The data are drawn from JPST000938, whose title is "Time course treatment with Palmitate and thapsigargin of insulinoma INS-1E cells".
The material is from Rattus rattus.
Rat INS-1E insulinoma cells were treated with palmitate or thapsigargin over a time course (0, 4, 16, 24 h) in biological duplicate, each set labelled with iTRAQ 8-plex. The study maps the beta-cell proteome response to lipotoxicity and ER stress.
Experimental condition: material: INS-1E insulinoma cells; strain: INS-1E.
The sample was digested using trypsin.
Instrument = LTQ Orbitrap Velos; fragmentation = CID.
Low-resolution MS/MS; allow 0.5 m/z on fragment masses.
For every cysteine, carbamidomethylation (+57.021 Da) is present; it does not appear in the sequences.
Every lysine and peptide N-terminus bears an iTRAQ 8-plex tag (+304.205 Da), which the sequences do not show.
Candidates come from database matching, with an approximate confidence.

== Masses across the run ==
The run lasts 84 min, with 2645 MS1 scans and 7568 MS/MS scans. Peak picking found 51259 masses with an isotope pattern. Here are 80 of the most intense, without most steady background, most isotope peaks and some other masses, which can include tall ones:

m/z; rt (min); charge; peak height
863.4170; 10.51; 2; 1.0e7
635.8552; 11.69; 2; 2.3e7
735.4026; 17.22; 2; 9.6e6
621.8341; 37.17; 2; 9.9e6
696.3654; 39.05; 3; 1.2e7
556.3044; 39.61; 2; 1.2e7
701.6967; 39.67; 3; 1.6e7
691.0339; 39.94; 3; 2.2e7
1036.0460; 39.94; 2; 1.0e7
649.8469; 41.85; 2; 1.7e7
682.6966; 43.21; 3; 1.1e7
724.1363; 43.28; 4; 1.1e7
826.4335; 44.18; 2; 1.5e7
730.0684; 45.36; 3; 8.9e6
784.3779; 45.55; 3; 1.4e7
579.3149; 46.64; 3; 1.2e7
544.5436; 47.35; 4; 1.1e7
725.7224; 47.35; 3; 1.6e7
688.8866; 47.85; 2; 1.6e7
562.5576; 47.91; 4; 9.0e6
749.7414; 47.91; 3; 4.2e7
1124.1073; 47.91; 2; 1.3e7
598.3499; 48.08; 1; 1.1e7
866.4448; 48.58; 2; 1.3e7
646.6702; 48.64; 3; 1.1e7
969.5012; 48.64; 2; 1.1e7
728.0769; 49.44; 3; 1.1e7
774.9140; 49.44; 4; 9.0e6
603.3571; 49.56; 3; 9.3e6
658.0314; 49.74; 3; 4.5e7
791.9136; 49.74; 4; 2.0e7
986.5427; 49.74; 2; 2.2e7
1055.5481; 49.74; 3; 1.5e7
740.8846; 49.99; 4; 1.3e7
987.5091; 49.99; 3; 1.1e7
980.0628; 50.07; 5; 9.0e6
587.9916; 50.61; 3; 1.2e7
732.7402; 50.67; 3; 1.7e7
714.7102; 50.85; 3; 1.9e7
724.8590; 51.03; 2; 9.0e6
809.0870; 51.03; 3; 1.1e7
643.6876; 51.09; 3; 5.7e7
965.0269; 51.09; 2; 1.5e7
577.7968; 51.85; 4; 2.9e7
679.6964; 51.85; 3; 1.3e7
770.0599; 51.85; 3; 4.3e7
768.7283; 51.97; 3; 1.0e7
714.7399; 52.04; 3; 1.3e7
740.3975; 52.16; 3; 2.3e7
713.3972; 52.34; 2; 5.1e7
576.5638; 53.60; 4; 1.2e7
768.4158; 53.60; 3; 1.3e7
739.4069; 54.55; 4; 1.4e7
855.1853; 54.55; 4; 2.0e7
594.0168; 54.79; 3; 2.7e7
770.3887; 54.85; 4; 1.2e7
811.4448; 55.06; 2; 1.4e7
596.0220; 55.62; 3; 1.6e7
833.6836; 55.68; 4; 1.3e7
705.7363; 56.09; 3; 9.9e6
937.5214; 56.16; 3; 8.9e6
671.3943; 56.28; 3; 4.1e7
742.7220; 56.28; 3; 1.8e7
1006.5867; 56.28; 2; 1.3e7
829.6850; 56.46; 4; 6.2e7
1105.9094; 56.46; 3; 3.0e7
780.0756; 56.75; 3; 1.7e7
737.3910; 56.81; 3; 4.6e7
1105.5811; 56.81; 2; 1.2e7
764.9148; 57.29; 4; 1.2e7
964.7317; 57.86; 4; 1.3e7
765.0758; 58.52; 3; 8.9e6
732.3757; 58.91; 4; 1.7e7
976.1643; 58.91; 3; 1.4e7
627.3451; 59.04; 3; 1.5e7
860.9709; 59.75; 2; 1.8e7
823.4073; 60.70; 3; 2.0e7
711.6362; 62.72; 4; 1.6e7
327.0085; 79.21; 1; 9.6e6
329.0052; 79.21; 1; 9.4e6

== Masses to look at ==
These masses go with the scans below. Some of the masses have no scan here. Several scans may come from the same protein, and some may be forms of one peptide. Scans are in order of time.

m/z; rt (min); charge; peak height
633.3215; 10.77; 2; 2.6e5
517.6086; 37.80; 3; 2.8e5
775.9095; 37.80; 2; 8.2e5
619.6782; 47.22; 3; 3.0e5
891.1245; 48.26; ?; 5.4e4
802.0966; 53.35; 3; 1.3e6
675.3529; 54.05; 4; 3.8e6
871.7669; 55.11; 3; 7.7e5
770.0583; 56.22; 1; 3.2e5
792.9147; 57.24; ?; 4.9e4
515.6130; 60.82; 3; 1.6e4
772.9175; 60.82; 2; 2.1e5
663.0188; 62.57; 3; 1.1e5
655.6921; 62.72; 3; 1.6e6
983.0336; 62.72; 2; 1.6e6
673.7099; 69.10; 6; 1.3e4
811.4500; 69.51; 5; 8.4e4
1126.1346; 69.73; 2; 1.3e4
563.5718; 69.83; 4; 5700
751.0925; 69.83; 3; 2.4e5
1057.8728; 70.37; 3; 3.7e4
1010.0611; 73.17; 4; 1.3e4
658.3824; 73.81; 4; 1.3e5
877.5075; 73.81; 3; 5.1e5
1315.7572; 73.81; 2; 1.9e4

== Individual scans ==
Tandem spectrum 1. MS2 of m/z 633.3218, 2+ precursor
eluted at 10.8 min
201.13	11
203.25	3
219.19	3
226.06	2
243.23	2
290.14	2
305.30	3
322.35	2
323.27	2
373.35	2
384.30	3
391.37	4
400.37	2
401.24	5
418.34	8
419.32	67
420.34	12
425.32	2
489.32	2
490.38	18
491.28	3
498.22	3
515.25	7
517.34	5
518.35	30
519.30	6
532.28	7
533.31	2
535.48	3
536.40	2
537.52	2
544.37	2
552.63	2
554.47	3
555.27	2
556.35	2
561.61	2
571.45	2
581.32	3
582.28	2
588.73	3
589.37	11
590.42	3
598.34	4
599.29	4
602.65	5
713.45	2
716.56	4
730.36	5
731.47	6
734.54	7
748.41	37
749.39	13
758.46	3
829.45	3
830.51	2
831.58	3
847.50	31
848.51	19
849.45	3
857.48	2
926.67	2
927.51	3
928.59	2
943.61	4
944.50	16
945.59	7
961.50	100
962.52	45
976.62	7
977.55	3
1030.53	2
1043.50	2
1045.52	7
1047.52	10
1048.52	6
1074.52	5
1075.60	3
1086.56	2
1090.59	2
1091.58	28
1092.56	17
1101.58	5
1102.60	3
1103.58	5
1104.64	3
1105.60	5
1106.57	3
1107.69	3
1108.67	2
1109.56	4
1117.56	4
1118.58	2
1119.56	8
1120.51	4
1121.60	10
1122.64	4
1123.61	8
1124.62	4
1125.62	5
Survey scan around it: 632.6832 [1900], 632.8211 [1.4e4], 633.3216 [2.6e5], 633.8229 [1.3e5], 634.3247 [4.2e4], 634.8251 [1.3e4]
Sequences that fit: {"NVDTNQDR": "98%"}
From: Nucleobindin-1 (Nucb1, Q63083, Rattus norvegicus)
Annotation: [(290.14, "y2+"), (391.37, "a1+"), (401.24, "y3-NH3+"), (418.34, "y3+"), (419.32, "b1+"), (420.34, "b1+ isotope"), (490.38, "a2+"), (515.25, "y4-NH3+"), (518.35, "b2+"), (519.30, "b2+ isotope"), (532.28, "y4+"), (533.31, "y4+ isotope"), (716.56, "b4-H2O+"), (730.36, "y6-H2O+"), (734.54, "b4+"), (748.41, "y6+"), (749.39, "y6+ isotope"), (829.45, "y7-H2O+"), (831.58, "b5-NH3+"), (847.50, "y7+"), (976.62, "b6+"), (977.55, "b6+ isotope"), (1074.52, "b7-NH3+"), (1075.60, "b7-NH3+ isotope"), (1091.58, "b7+"), (1092.56, "b7+ isotope")]

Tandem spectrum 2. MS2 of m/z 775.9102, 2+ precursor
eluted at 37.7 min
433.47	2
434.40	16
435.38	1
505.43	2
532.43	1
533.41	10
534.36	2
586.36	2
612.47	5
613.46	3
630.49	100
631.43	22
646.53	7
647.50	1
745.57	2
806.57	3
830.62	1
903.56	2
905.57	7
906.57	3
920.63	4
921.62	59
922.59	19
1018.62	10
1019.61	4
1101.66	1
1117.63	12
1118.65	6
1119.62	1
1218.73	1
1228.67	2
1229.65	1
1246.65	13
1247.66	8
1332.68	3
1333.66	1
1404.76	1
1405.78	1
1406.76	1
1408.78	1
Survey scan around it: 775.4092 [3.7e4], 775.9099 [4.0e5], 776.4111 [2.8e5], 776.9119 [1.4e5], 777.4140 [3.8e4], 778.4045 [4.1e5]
Sequences that fit: {"EVLCDPTVASR": "99%"}
From: Protein pelota homolog (Pelo, Q5XIP1, Rattus norvegicus)
Annotation: [(434.40, "b1+"), (435.38, "b1+ isotope"), (505.43, "a2+"), (533.41, "b2+ or y5+"), (612.47, "y6-H2O+"), (630.49, "y6+"), (631.43, "y6+ isotope"), (646.53, "b3+"), (647.50, "b3+ isotope"), (745.57, "y7+"), (806.57, "b4+"), (903.56, "b5-H2O+"), (905.57, "y8+"), (906.57, "y8+ isotope"), (921.62, "b5+"), (922.59, "b5+ isotope"), (1018.62, "y9+ or b6+"), (1101.66, "b7-H2O+"), (1117.63, "y10+"), (1118.65, "y10+ isotope"), (1218.73, "b8+")]

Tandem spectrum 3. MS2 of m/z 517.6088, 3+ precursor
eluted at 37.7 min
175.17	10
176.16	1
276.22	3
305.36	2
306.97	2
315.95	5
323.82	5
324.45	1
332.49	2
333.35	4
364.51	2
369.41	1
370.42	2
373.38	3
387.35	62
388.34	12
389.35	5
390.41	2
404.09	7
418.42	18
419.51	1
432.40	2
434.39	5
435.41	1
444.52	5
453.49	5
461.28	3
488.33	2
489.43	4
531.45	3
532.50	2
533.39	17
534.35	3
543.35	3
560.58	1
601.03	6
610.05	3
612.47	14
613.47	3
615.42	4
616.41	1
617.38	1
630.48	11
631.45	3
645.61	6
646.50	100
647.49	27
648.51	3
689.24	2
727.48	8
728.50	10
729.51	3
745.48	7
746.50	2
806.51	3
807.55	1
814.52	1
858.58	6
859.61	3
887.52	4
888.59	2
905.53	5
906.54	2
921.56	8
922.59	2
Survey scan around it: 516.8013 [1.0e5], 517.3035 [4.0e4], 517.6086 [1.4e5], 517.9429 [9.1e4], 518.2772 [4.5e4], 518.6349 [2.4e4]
The same neutral mass as scan 2, in a different charge state and at about the same time. The peaks in common include that scan's b1+, b3+, b4+, b5+, y6+, y7+ and y8+.
Sequences that fit: {"EVLCDPTVASR": "99%"}
From: Protein pelota homolog (Pelo, Q5XIP1, Rattus norvegicus)
Annotation: [(175.17, "y1+"), (315.95, "y6++"), (333.35, "y3+"), (373.38, "y7++"), (434.39, "b1+"), (435.41, "b1+ isotope"), (453.49, "y8++"), (461.28, "b5++"), (533.39, "y5+ or b2+"), (610.05, "b8++"), (612.47, "y6-H2O+"), (613.47, "y6-H2O+ isotope"), (630.48, "y6+"), (631.45, "y6+ isotope"), (645.61, "b9++"), (646.50, "b3+"), (647.49, "b3+ isotope"), (727.48, "y7-H2O+"), (728.50, "y7-NH3+"), (729.51, "y7-NH3+ isotope"), (745.48, "y7+"), (746.50, "y7+ isotope"), (806.51, "b4+"), (807.55, "b4+ isotope"), (887.52, "y8-H2O+"), (888.59, "y8-H2O+ isotope"), (905.53, "y8+"), (906.54, "y8+ isotope"), (921.56, "b5+"), (922.59, "b5+ isotope")]

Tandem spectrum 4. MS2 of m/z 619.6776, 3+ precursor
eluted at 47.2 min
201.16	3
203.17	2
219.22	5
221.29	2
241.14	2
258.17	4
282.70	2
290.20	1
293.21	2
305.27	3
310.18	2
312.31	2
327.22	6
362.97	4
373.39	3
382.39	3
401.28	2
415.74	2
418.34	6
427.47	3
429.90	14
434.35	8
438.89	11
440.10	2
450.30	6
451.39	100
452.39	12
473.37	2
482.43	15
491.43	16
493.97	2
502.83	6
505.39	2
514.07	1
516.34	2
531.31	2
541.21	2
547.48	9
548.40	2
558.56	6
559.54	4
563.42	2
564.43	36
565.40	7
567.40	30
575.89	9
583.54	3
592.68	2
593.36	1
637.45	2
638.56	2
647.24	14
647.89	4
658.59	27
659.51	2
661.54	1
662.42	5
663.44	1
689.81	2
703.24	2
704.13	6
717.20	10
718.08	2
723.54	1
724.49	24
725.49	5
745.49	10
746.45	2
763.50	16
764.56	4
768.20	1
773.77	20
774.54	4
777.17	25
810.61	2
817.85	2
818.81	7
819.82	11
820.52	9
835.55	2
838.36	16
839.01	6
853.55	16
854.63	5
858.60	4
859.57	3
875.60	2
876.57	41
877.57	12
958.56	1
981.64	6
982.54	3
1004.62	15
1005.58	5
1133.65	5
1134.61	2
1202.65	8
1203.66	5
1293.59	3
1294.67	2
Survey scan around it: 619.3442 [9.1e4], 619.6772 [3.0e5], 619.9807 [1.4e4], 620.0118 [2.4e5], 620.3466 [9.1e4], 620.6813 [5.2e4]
Sequences that fit: {"ELDTIQECIK": "99%"}
From: Uveal autoantigen with coiled-coil domains and ankyrin repeats (Uaca, A6J551, Rattus norvegicus)
Annotation: [(362.97, "y3++"), (427.47, "y4++"), (429.90, "b5-H2O++"), (434.35, "b1+"), (438.89, "b5++"), (451.39, "y1+"), (452.39, "y1+ isotope"), (482.43, "y5-H2O++"), (491.43, "y5++"), (493.97, "b6-H2O++"), (502.83, "b6++"), (547.48, "b2+ or y2-NH3+"), (564.43, "y2+"), (565.40, "y2+ isotope"), (567.40, "b7++"), (647.24, "b8++ or y8-H2O++"), (662.42, "b3+"), (663.44, "b3+ isotope"), (724.49, "y3+"), (725.49, "y3+ isotope"), (745.49, "b4-H2O+"), (746.45, "b4-H2O+ isotope"), (763.50, "b4+"), (764.56, "b4+ isotope"), (853.55, "y4+"), (854.63, "y4+ isotope"), (858.60, "b5-H2O+"), (876.57, "b5+"), (877.57, "b5+ isotope"), (981.64, "y5+"), (982.54, "y5+ isotope"), (1004.62, "b6+"), (1005.58, "b6+ isotope"), (1133.65, "b7+"), (1134.61, "b7+ isotope"), (1293.59, "b8+"), (1294.67, "b8+ isotope")]

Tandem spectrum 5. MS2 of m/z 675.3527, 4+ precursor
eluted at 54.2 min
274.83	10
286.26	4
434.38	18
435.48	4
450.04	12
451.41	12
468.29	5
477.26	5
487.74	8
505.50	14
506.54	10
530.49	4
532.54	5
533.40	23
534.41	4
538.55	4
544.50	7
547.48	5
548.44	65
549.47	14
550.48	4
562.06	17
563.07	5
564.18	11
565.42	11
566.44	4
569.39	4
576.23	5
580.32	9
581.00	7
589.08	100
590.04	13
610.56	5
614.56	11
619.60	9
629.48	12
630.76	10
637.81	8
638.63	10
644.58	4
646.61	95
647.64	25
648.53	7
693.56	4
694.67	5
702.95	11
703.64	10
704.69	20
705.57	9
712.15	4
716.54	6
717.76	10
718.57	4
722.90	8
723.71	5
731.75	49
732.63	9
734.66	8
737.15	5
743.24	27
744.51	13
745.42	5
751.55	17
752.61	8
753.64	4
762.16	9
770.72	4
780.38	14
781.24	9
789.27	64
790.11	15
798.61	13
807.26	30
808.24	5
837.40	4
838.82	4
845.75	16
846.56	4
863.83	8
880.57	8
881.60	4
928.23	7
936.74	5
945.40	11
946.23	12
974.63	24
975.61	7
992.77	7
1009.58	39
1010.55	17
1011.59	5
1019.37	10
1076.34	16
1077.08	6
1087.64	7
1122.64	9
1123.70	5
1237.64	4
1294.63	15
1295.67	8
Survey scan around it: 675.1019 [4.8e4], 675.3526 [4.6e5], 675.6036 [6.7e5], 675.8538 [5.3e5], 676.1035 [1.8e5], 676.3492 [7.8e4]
Sequences that fit: no reliable match

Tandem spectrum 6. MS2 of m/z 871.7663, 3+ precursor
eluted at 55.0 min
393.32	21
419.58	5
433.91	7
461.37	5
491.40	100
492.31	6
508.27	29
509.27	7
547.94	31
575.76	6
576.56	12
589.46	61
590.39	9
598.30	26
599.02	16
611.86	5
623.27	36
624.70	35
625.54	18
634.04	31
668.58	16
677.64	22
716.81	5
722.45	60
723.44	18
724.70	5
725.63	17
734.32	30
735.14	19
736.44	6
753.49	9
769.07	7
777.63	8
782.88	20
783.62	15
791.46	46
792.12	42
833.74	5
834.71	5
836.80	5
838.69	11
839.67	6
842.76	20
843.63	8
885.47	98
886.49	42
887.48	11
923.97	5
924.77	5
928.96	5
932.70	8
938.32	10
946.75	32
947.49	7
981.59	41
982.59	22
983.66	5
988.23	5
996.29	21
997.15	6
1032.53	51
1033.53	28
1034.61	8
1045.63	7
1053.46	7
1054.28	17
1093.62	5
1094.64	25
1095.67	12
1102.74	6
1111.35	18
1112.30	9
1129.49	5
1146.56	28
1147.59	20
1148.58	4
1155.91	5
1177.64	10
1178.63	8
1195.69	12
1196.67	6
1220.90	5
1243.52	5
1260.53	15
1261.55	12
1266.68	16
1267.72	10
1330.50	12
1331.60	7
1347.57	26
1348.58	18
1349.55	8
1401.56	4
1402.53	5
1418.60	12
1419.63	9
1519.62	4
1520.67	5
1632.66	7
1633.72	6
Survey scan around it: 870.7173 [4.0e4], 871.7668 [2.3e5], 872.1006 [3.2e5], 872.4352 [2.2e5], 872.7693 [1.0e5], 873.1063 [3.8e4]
Sequences that fit: {"REYLDLTASNNFYVDDFAR": "99%"}
From: UDP-glucose:glycoprotein glucosyltransferase 1 (Uggt1, Q9JLA3, Rattus norvegicus)
Annotation: [(393.32, "y3+"), (433.91, "b4++"), (461.37, "b1+"), (491.40, "b5++"), (508.27, "y4+"), (509.27, "y4+ isotope"), (547.94, "b6++"), (598.30, "b7++"), (623.27, "y5+"), (634.04, "b8++"), (668.58, "b9-H2O++"), (677.64, "b9++"), (722.45, "y6+"), (723.44, "y6+ isotope"), (734.32, "b10++"), (736.44, "b3-NH3+"), (753.49, "b3+"), (791.46, "b11++"), (885.47, "y7+"), (886.49, "y7+ isotope"), (946.75, "b13++"), (981.59, "b5+"), (982.59, "b5+ isotope"), (996.29, "b14++"), (1032.53, "y8+"), (1033.53, "y8+ isotope"), (1094.64, "b6+"), (1095.67, "b6+ isotope"), (1111.35, "b16++"), (1129.49, "y9-NH3+"), (1146.56, "y9+"), (1147.59, "y9+ isotope"), (1177.64, "b7-H2O+"), (1195.69, "b7+"), (1196.67, "b7+ isotope"), (1260.53, "y10+"), (1261.55, "y10+ isotope"), (1266.68, "b8+"), (1267.72, "b8+ isotope"), (1347.57, "y11+"), (1348.58, "y11+ isotope"), (1418.60, "y12+"), (1419.63, "y12+ isotope"), (1519.62, "y13+"), (1520.67, "y13+ isotope"), (1632.66, "y14+"), (1633.72, "y14+ isotope")]

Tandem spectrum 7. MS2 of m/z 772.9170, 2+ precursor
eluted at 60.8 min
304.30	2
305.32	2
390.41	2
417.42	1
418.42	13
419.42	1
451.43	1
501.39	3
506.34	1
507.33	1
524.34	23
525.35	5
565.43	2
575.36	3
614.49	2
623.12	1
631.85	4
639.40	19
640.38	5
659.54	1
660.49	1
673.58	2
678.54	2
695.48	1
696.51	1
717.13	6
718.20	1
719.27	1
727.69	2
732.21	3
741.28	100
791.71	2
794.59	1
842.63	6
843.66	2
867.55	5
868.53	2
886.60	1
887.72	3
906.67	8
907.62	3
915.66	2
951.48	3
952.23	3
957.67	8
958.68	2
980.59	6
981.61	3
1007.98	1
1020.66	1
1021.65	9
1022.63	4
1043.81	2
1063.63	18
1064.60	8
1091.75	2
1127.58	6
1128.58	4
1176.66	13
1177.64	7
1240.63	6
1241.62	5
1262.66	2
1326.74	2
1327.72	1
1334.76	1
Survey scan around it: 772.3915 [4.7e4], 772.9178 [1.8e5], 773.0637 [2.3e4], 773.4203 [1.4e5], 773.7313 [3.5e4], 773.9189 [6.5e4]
Sequences that fit: {"IM(+15.99)LLDDFTTR": "99%"}
From: Syntaxin binding protein 3 (Stxbp3, Q99PV2, Rattus norvegicus)
Annotation: [(390.41, "a1+"), (418.42, "b1+"), (419.42, "b1+ isotope"), (524.34, "y4+"), (525.35, "y4+ isotope"), (565.43, "b2+"), (639.40, "y5+"), (640.38, "y5+ isotope"), (678.54, "b3+"), (867.55, "y7+"), (868.53, "y7+ isotope"), (906.67, "b5+"), (907.62, "b5+ isotope"), (980.59, "y8+"), (981.61, "y8+ isotope"), (1021.65, "b6+"), (1022.63, "b6+ isotope"), (1127.58, "y9+"), (1128.58, "y9+ isotope")]

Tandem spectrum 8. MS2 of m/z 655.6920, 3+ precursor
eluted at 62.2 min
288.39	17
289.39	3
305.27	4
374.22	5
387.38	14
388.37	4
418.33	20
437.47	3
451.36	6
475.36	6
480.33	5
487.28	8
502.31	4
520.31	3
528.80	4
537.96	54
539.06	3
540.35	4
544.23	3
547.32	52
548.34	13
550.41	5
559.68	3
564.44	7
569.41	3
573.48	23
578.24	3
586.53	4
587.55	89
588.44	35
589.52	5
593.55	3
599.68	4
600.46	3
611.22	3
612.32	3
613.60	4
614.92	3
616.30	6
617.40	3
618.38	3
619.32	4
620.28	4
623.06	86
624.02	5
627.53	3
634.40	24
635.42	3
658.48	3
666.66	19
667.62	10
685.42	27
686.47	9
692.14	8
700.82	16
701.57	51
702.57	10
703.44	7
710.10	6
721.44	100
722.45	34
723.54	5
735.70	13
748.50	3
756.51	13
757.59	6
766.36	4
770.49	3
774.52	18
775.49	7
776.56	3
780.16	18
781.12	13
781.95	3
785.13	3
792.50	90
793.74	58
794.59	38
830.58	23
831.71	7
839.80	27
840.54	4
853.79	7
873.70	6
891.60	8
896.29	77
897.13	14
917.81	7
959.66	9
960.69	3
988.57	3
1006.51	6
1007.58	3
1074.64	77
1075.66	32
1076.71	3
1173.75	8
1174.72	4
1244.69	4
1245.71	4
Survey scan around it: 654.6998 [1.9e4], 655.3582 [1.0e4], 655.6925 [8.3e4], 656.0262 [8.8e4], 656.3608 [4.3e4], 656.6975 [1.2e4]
Sequences that fit: {"LGLIEEDVASSCVLR": "99%"}
From: Serine/arginine repetitive matrix 2 (Srrm2, A0A8I6A2Y2, Rattus norvegicus)
Annotation: [(288.39, "y2+"), (387.38, "y3+"), (388.37, "y3+ isotope"), (418.33, "b1+"), (475.36, "b2+"), (537.96, "b7++"), (547.32, "y4+"), (548.34, "y4+ isotope"), (587.55, "b8++"), (623.06, "b9++"), (634.40, "y5+"), (635.42, "y5+ isotope"), (666.66, "b10++"), (701.57, "b4+"), (702.57, "b4+ isotope"), (721.44, "y6+"), (722.45, "y6+ isotope"), (774.52, "y14++"), (792.50, "y7+"), (830.58, "b5+"), (831.71, "b5+ isotope"), (839.80, "b13++"), (891.60, "y8+"), (896.29, "b14++"), (959.66, "b6+"), (960.69, "b6+ isotope"), (1006.51, "y9+"), (1007.58, "y9+ isotope"), (1074.64, "b7+"), (1075.66, "b7+ isotope"), (1173.75, "b8+"), (1174.72, "b8+ isotope"), (1244.69, "b9+"), (1245.71, "b9+ isotope")]

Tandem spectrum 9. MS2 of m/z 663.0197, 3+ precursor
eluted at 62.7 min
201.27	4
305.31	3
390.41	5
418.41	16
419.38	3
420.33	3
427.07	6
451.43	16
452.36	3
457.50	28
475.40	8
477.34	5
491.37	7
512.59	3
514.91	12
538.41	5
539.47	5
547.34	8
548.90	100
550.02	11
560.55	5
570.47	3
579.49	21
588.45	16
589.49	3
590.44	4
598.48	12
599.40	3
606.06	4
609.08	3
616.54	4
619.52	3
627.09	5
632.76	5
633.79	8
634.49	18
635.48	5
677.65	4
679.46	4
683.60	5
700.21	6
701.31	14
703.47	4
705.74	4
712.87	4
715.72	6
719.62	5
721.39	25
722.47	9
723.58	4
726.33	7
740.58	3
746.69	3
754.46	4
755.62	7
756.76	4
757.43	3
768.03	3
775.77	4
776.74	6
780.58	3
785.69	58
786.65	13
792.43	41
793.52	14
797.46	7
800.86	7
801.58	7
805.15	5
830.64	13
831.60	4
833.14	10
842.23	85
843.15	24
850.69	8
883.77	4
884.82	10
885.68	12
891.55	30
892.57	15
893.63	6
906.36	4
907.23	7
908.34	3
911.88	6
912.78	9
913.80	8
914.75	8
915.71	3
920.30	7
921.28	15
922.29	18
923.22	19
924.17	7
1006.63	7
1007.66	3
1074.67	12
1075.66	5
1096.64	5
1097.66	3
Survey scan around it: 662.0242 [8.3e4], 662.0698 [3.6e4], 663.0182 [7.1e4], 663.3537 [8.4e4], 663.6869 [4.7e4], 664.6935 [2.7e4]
Compared with scan 8, the neutral mass is about 21.98 Da heavier. Recurring here: scan 8's b2+, b5+, y4+, y5+, y6+, y7+, y8+ and y9+. Moved by the same mass, divided by the ion's charge: that scan's b7+ to 1096.64, b7++ to 548.90, b8++ to 598.48, b9++ to 633.79, b13++ to 850.69.
Sequences that fit: {"LGLIEEDVASSCVLR plus a sodium ion in place of a proton (+21.982 Da), site not determined": "90%"}
From: Serine/arginine repetitive matrix 2 (Srrm2, A0A8I6A2Y2, Rattus norvegicus)
Annotation: [(418.41, "b1+"), (419.38, "b1+ isotope"), (475.40, "b2+"), (547.34, "y4+"), (548.90, "b7++"), (579.49, "y10++"), (588.45, "b3+"), (598.48, "b8++"), (633.79, "b9++"), (634.49, "y5+"), (635.48, "y5+ isotope"), (721.39, "y6+"), (722.47, "y6+ isotope"), (785.69, "y14++"), (792.43, "y7+"), (793.52, "y7+ isotope"), (830.64, "b5+"), (831.60, "b5+ isotope"), (850.69, "b13++"), (891.55, "y8+"), (892.57, "y8+ isotope"), (1006.63, "y9+"), (1007.66, "y9+ isotope"), (1096.64, "b7+"), (1097.66, "b7+ isotope")]

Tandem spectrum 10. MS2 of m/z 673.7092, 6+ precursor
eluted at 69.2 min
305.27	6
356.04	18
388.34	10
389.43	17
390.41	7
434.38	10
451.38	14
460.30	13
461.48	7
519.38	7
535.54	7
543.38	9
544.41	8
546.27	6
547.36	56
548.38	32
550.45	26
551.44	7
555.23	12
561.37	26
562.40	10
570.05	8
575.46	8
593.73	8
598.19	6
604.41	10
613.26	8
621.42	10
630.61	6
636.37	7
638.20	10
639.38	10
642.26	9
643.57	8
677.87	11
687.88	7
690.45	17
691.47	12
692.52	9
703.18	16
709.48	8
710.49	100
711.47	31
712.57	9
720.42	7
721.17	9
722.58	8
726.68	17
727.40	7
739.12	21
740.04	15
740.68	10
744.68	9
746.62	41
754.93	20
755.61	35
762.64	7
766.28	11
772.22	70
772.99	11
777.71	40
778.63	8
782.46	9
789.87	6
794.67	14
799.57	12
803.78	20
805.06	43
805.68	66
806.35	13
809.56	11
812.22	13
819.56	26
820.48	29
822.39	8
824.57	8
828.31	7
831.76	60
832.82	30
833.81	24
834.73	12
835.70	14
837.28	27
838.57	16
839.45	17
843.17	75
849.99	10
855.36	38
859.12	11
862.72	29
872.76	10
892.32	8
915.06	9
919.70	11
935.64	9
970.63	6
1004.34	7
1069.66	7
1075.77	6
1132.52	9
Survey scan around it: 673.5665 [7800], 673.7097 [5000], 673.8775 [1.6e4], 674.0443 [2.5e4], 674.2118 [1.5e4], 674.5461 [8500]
Sequences that fit: {"EIYPYVIQELRPTLNELGISTPEELGLDKV": "90%"}
From: Cytochrome c oxidase subunit 5A, mitochondrial (Cox5a, P11240, Rattus norvegicus)
Annotation: [(434.38, "b1+"), (519.38, "a2+"), (547.36, "b2+"), (550.45, "y2+"), (551.44, "y2+ isotope"), (703.18, "y10++"), (710.49, "b3+"), (711.47, "b3+ isotope"), (746.62, "y11++"), (831.76, "y13++"), (835.70, "y5+"), (855.36, "b11++"), (970.63, "b5+"), (1069.66, "b6+")]

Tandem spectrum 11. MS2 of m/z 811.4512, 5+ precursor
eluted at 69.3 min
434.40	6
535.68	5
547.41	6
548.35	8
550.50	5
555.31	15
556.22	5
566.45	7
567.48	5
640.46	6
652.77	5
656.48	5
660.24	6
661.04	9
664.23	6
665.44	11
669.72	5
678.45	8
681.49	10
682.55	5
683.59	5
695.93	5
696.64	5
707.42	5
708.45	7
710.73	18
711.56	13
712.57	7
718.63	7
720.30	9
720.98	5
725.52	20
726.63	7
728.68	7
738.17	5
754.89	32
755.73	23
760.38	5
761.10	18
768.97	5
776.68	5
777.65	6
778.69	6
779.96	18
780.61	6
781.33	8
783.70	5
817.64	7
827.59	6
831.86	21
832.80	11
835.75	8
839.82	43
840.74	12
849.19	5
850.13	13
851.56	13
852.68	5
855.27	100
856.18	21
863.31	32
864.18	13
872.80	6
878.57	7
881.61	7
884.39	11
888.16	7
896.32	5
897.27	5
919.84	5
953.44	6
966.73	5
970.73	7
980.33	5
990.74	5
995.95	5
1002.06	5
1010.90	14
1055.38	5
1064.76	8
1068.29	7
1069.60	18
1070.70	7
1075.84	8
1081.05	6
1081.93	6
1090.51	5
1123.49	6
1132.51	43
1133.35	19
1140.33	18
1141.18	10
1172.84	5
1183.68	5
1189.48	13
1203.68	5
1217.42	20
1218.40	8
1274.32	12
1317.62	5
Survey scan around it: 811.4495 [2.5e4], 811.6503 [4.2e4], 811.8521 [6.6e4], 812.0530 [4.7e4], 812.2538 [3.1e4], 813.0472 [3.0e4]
Sequences that fit: {"EIYPYVIQELRPTLNELGISTP(+15.99)EELGLDKV": "50%", "EIYPYVIQELRP(+15.99)TLNELGISTPEELGLDKV": "10%"}
From: Cytochrome c oxidase subunit 5A, mitochondrial (Cox5a, P11240, Rattus norvegicus), if the peptide is right
Annotation under the best match: [(434.40, "b1+"), (547.41, "b2+"), (550.50, "y2+"), (665.44, "y3+"), (754.89, "y11++"), (839.82, "y13++"), (855.27, "b11++"), (1010.90, "b14++"), (1069.60, "b6+"), (1070.70, "b6+ isotope"), (1132.51, "b16++"), (1217.42, "b18++")]

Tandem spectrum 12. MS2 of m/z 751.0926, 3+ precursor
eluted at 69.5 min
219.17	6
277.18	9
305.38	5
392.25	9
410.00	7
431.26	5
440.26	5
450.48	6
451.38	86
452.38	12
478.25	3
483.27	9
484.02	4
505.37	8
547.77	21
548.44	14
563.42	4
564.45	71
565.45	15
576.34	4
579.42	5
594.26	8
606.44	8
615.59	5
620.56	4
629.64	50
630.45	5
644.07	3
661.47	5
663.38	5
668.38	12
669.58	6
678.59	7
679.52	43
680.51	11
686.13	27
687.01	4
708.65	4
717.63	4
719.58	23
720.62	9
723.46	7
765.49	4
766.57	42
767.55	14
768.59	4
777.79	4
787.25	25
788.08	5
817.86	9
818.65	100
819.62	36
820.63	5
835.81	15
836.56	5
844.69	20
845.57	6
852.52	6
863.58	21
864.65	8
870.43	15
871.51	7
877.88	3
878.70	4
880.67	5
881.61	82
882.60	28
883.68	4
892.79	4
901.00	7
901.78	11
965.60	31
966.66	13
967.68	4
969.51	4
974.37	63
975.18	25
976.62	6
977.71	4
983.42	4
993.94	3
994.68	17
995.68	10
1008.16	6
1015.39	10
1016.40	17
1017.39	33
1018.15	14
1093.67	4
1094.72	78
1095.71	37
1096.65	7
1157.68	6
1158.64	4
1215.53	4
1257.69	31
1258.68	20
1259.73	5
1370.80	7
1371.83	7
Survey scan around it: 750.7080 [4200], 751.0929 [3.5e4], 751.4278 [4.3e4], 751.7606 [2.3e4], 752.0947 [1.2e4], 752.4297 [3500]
Sequences that fit: {"SLTLVFEYLDSDLK": "99%"}
From: Cyclin-dependent kinase 18 (Cdk18, O35832, Rattus norvegicus)
Annotation: [(392.25, "b1+"), (451.38, "y1+"), (452.38, "y1+ isotope"), (505.37, "b2+"), (547.77, "b7++"), (564.45, "y2+"), (565.45, "y2+ isotope"), (579.42, "y7++"), (606.44, "b3+"), (629.64, "b8++"), (644.07, "y8++"), (661.47, "y3-H2O+"), (679.52, "y3+"), (680.51, "y3+ isotope"), (686.13, "b9++"), (717.63, "y9++"), (719.58, "b4+"), (720.62, "b4+ isotope"), (766.57, "y4+"), (767.55, "y4+ isotope"), (787.25, "b11++"), (818.65, "b5+"), (819.62, "b5+ isotope"), (835.81, "b12-H2O++"), (844.69, "b12++"), (863.58, "y5-H2O+"), (864.65, "y5-H2O+ isotope"), (881.61, "y5+"), (882.60, "y5+ isotope"), (965.60, "b6+"), (966.66, "b6+ isotope"), (976.62, "y6-H2O+"), (994.68, "y6+"), (995.68, "y6+ isotope"), (1094.72, "b7+"), (1095.71, "b7+ isotope"), (1157.68, "y7+"), (1158.64, "y7+ isotope"), (1257.69, "b8+"), (1258.68, "b8+ isotope"), (1370.80, "b9+"), (1371.83, "b9+ isotope")]

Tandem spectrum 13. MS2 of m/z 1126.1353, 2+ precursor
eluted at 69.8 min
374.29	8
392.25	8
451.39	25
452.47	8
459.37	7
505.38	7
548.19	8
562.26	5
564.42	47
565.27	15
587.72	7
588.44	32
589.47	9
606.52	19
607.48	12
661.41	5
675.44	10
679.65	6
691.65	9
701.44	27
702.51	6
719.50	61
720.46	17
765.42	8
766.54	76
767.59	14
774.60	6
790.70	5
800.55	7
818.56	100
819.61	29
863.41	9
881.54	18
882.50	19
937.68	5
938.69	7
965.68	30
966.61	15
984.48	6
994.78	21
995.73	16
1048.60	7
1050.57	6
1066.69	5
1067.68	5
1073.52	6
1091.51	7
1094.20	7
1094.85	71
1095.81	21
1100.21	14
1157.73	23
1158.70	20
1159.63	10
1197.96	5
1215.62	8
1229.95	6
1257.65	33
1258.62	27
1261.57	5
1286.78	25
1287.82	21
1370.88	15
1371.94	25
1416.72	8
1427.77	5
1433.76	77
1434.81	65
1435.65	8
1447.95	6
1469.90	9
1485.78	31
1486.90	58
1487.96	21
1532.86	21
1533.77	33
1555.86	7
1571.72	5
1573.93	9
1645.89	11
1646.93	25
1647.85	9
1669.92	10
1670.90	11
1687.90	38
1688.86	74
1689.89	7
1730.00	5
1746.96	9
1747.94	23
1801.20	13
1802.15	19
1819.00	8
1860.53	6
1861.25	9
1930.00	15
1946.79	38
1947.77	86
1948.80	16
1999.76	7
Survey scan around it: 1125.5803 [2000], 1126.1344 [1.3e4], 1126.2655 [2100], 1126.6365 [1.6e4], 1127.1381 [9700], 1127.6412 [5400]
The same neutral mass as scan 12, at another charge and at about the same time. The peaks in common include scan 12's b9+, y1+, y2+, y3+, y4+, y5+, y6+ and y7+.
Sequences that fit: {"SLTLVFEYLDSDLK": "99%"}
From: Cyclin-dependent kinase 18 (Cdk18, O35832, Rattus norvegicus)
Annotation: [(392.25, "b1+"), (451.39, "y1+"), (452.47, "y1+ isotope"), (505.38, "b2+"), (564.42, "y2+"), (565.27, "y2+ isotope"), (588.44, "b3-H2O+"), (589.47, "b3-H2O+ isotope"), (606.52, "b3+"), (661.41, "y3-H2O+"), (679.65, "y3+"), (701.44, "b4-H2O+"), (719.50, "b4+"), (720.46, "b4+ isotope"), (766.54, "y4+"), (767.59, "y4+ isotope"), (790.70, "a5+"), (800.55, "b5-H2O+"), (818.56, "b5+"), (819.61, "b5+ isotope"), (881.54, "y5+"), (937.68, "a6+"), (965.68, "b6+"), (966.61, "b6+ isotope"), (994.78, "y6+"), (995.73, "y6+ isotope"), (1066.69, "a7+"), (1094.85, "b7+"), (1095.81, "b7+ isotope"), (1157.73, "y7+"), (1158.70, "y7+ isotope"), (1257.65, "b8+"), (1258.62, "b8+ isotope"), (1286.78, "y8+"), (1287.82, "y8+ isotope"), (1370.88, "b9+"), (1416.72, "y9-NH3+"), (1433.76, "y9+"), (1434.81, "y9+ isotope"), (1485.78, "b10+"), (1532.86, "y10+"), (1555.86, "b11-NH3+"), (1645.89, "y11+"), (1669.92, "b12-H2O+"), (1670.90, "b12-H2O+ isotope"), (1687.90, "b12+"), (1730.00, "y12-NH3+"), (1746.96, "y12+")]

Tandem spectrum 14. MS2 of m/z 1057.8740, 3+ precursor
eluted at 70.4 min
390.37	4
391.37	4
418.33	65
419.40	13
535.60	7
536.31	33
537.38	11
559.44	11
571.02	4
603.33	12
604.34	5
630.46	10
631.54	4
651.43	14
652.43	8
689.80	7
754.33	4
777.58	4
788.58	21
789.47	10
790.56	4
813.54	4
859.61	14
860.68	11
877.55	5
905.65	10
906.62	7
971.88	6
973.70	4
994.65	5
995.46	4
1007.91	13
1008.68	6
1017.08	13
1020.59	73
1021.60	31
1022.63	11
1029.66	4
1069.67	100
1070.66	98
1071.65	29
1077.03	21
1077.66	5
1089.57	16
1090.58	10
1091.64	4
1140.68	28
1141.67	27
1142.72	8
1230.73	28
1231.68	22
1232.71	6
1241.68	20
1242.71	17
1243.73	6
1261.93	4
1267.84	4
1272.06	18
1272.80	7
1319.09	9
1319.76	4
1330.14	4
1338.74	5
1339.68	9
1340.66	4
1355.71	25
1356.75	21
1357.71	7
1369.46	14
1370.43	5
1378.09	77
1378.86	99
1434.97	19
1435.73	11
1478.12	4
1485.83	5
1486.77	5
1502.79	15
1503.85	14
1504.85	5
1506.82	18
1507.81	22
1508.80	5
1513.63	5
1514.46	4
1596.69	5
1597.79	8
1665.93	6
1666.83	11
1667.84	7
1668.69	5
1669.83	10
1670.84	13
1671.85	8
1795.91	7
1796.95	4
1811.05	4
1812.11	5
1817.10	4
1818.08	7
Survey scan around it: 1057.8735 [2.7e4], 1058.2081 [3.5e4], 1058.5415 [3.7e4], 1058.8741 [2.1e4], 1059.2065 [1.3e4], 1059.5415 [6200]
Sequences that fit: {"LPDFQDPIFEYFNTAPLAHDLTFR": "99%"}
From: Serine/threonine-protein kinase MRCK beta (Cdc42bpb, Q7TT49, Rattus norvegicus)
Annotation: [(390.37, "a1+"), (418.33, "b1+"), (419.40, "b1+ isotope"), (536.31, "y4+"), (537.38, "y4+ isotope"), (559.44, "b7++"), (571.02, "y10++"), (630.46, "b3+"), (631.54, "b3+ isotope"), (651.43, "y5+"), (777.58, "b4+"), (788.58, "y6+"), (789.47, "y6+ isotope"), (859.61, "y7+"), (877.55, "a5+"), (905.65, "b5+"), (906.62, "b5+ isotope"), (1020.59, "b6+"), (1021.60, "b6+ isotope"), (1069.67, "y9+"), (1077.03, "y18++"), (1140.68, "y10+"), (1230.73, "b8+"), (1231.68, "b8+ isotope"), (1241.68, "y11+"), (1242.71, "y11+ isotope"), (1272.06, "y21++"), (1319.09, "b20++"), (1338.74, "y12-NH3+"), (1355.71, "y12+"), (1356.75, "y12+ isotope"), (1378.09, "y23++"), (1485.83, "y13-NH3+"), (1486.77, "y13-NH3+ isotope"), (1502.79, "y13+"), (1503.85, "y13+ isotope"), (1506.82, "b10+"), (1665.93, "y14+"), (1669.83, "b11+"), (1817.10, "b12+")]

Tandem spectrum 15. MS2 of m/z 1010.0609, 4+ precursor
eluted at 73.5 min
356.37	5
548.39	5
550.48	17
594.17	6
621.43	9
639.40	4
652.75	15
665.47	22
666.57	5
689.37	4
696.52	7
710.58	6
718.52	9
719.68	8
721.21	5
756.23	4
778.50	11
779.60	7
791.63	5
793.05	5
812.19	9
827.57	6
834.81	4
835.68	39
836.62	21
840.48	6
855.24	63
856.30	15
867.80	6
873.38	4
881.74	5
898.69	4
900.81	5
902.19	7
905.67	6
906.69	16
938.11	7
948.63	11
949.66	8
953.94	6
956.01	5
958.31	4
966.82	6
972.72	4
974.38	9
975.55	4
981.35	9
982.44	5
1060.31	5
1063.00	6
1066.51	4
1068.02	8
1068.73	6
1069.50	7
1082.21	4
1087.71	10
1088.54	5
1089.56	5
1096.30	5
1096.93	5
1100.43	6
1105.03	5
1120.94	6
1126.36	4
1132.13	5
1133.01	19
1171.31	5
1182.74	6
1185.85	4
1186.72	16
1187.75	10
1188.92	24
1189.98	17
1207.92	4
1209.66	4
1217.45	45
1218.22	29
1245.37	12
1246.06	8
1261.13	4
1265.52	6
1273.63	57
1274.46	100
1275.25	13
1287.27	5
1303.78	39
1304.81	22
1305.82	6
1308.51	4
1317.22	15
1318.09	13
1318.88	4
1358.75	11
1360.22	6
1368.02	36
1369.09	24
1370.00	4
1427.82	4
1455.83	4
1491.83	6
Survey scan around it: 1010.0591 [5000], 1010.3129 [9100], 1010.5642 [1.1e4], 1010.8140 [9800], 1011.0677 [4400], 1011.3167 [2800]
The same neutral mass as scan 10, at another charge, but 4 min later. Recurring here: scan 10's b3+, b11++, y2+ and y5+.
Sequences that fit: {"EIYPYVIQELRPTLNELGISTPEELGLDKV": "99%"}
From: Cytochrome c oxidase subunit 5A, mitochondrial (Cox5a, P11240, Rattus norvegicus)
Annotation: [(550.48, "y2+"), (652.75, "y9++"), (665.47, "y3+"), (666.57, "y3+ isotope"), (710.58, "b3+"), (778.50, "y4+"), (835.68, "y5+"), (836.62, "y5+ isotope"), (855.24, "b11++"), (948.63, "y6+"), (949.66, "y6+ isotope"), (1068.02, "b15++"), (1132.13, "b16++"), (1182.74, "b7+"), (1188.92, "b17++"), (1217.45, "b18++"), (1273.63, "b19++"), (1303.78, "y9+"), (1304.81, "y9+ isotope"), (1317.22, "b20++"), (1358.75, "b21-H2O++"), (1368.02, "b21++"), (1491.83, "y11+")]

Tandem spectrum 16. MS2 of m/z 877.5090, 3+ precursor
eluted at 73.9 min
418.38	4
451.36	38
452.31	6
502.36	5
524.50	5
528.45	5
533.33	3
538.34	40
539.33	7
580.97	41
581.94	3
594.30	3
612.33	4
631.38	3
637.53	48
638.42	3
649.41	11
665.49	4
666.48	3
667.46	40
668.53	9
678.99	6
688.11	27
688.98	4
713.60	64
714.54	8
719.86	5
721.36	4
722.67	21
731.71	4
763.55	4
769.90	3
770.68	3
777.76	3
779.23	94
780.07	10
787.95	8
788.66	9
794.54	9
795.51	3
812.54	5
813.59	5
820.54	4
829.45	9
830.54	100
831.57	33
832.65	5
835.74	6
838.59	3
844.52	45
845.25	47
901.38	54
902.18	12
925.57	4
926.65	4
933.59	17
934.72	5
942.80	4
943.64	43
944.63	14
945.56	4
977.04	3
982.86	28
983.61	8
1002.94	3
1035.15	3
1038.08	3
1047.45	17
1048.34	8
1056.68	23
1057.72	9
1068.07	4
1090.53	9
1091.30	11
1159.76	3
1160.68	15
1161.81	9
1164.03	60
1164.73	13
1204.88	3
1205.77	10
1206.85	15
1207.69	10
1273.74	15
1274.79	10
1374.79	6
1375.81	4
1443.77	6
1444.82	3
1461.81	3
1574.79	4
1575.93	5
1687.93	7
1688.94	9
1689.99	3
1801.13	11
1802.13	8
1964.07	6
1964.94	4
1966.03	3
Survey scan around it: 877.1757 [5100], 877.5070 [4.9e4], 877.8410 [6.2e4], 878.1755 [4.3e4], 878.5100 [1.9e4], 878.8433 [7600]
Sequences that fit: {"LDTEGINLLTSLLLYESK": "99%"}
From: Cyclin-dependent kinase 18 (Cdk18, O35832, Rattus norvegicus)
Annotation: [(418.38, "b1+"), (451.36, "y1+"), (452.31, "y1+ isotope"), (533.33, "b2+"), (538.34, "y2+"), (539.33, "y2+ isotope"), (580.97, "b8++"), (637.53, "b9++"), (649.41, "y3-H2O+"), (667.46, "y3+"), (668.53, "y3+ isotope"), (688.11, "b10++"), (722.67, "b11-H2O++"), (763.55, "b4+"), (779.23, "b12-H2O++"), (787.95, "b12++"), (812.54, "y4-H2O+"), (820.54, "b5+"), (830.54, "y4+"), (831.57, "y4+ isotope"), (844.52, "b13++"), (901.38, "b14++"), (933.59, "b6+"), (943.64, "y5+"), (944.63, "y5+ isotope"), (982.86, "b15++"), (1038.08, "b16-H2O++"), (1047.45, "b16++ or b7+"), (1056.68, "y6+"), (1057.72, "y6+ isotope"), (1090.53, "b17++"), (1160.68, "b8+"), (1161.81, "b8+ isotope"), (1273.74, "b9+"), (1274.79, "b9+ isotope"), (1374.79, "b10+"), (1375.81, "b10+ isotope"), (1461.81, "b11+"), (1687.93, "b13+"), (1801.13, "b14+"), (1802.13, "b14+ isotope"), (1964.07, "b15+"), (1964.94, "b15+ isotope")]

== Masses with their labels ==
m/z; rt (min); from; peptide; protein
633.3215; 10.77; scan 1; NVDTNQDR; Nucb1
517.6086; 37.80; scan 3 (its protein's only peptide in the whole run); EVLCDPTVASR; Pelo (rests on one peptide)
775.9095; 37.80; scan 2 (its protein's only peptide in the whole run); EVLCDPTVASR; Pelo (rests on one peptide)
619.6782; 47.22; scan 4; ELDTIQECIK; Uaca
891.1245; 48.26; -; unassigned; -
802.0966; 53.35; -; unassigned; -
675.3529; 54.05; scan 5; unassigned; -
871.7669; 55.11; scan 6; REYLDLTASNNFYVDDFAR; Uggt1
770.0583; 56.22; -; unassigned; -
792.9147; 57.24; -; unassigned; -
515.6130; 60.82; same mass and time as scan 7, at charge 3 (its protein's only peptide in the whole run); IM(+15.99)LLDDFTTR; Stxbp3 (rests on one peptide)
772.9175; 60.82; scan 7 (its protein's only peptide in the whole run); IM(+15.99)LLDDFTTR; Stxbp3 (rests on one peptide)
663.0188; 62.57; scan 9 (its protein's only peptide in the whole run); LGLIEEDVASSCVLR and a sodium ion in place of a proton (+21.982 Da), position not fixed by the fragments; Srrm2 (rests on one peptide)
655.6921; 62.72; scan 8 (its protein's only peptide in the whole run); LGLIEEDVASSCVLR; Srrm2 (rests on one peptide)
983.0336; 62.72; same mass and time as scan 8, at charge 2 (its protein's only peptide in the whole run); LGLIEEDVASSCVLR; Srrm2 (rests on one peptide)
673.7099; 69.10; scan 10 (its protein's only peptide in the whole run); EIYPYVIQELRPTLNELGISTPEELGLDKV; Cox5a (rests on one peptide)
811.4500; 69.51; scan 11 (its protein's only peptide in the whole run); EIYPYVIQELRPTLNELGISTP(+15.99)EELGLDKV (only a guess); Cox5a, if the peptide is right (rests on one peptide)
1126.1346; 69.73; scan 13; SLTLVFEYLDSDLK; Cdk18
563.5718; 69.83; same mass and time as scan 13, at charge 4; SLTLVFEYLDSDLK; Cdk18
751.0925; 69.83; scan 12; SLTLVFEYLDSDLK; Cdk18
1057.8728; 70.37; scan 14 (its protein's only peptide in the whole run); LPDFQDPIFEYFNTAPLAHDLTFR; Cdc42bpb (rests on one peptide)
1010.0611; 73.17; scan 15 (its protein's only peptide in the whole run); EIYPYVIQELRPTLNELGISTPEELGLDKV; Cox5a (rests on one peptide)
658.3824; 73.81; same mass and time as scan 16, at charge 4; LDTEGINLLTSLLLYESK; Cdk18
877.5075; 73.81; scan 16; LDTEGINLLTSLLLYESK; Cdk18
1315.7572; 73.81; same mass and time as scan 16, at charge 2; LDTEGINLLTSLLLYESK; Cdk18

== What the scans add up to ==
- Scans 12, 13 and 16: 2 peptides of Cyclin-dependent kinase 18 (Cdk18, O35832, Rattus norvegicus). These scans cover residues 191-204 and 371-388 of its 451 residues.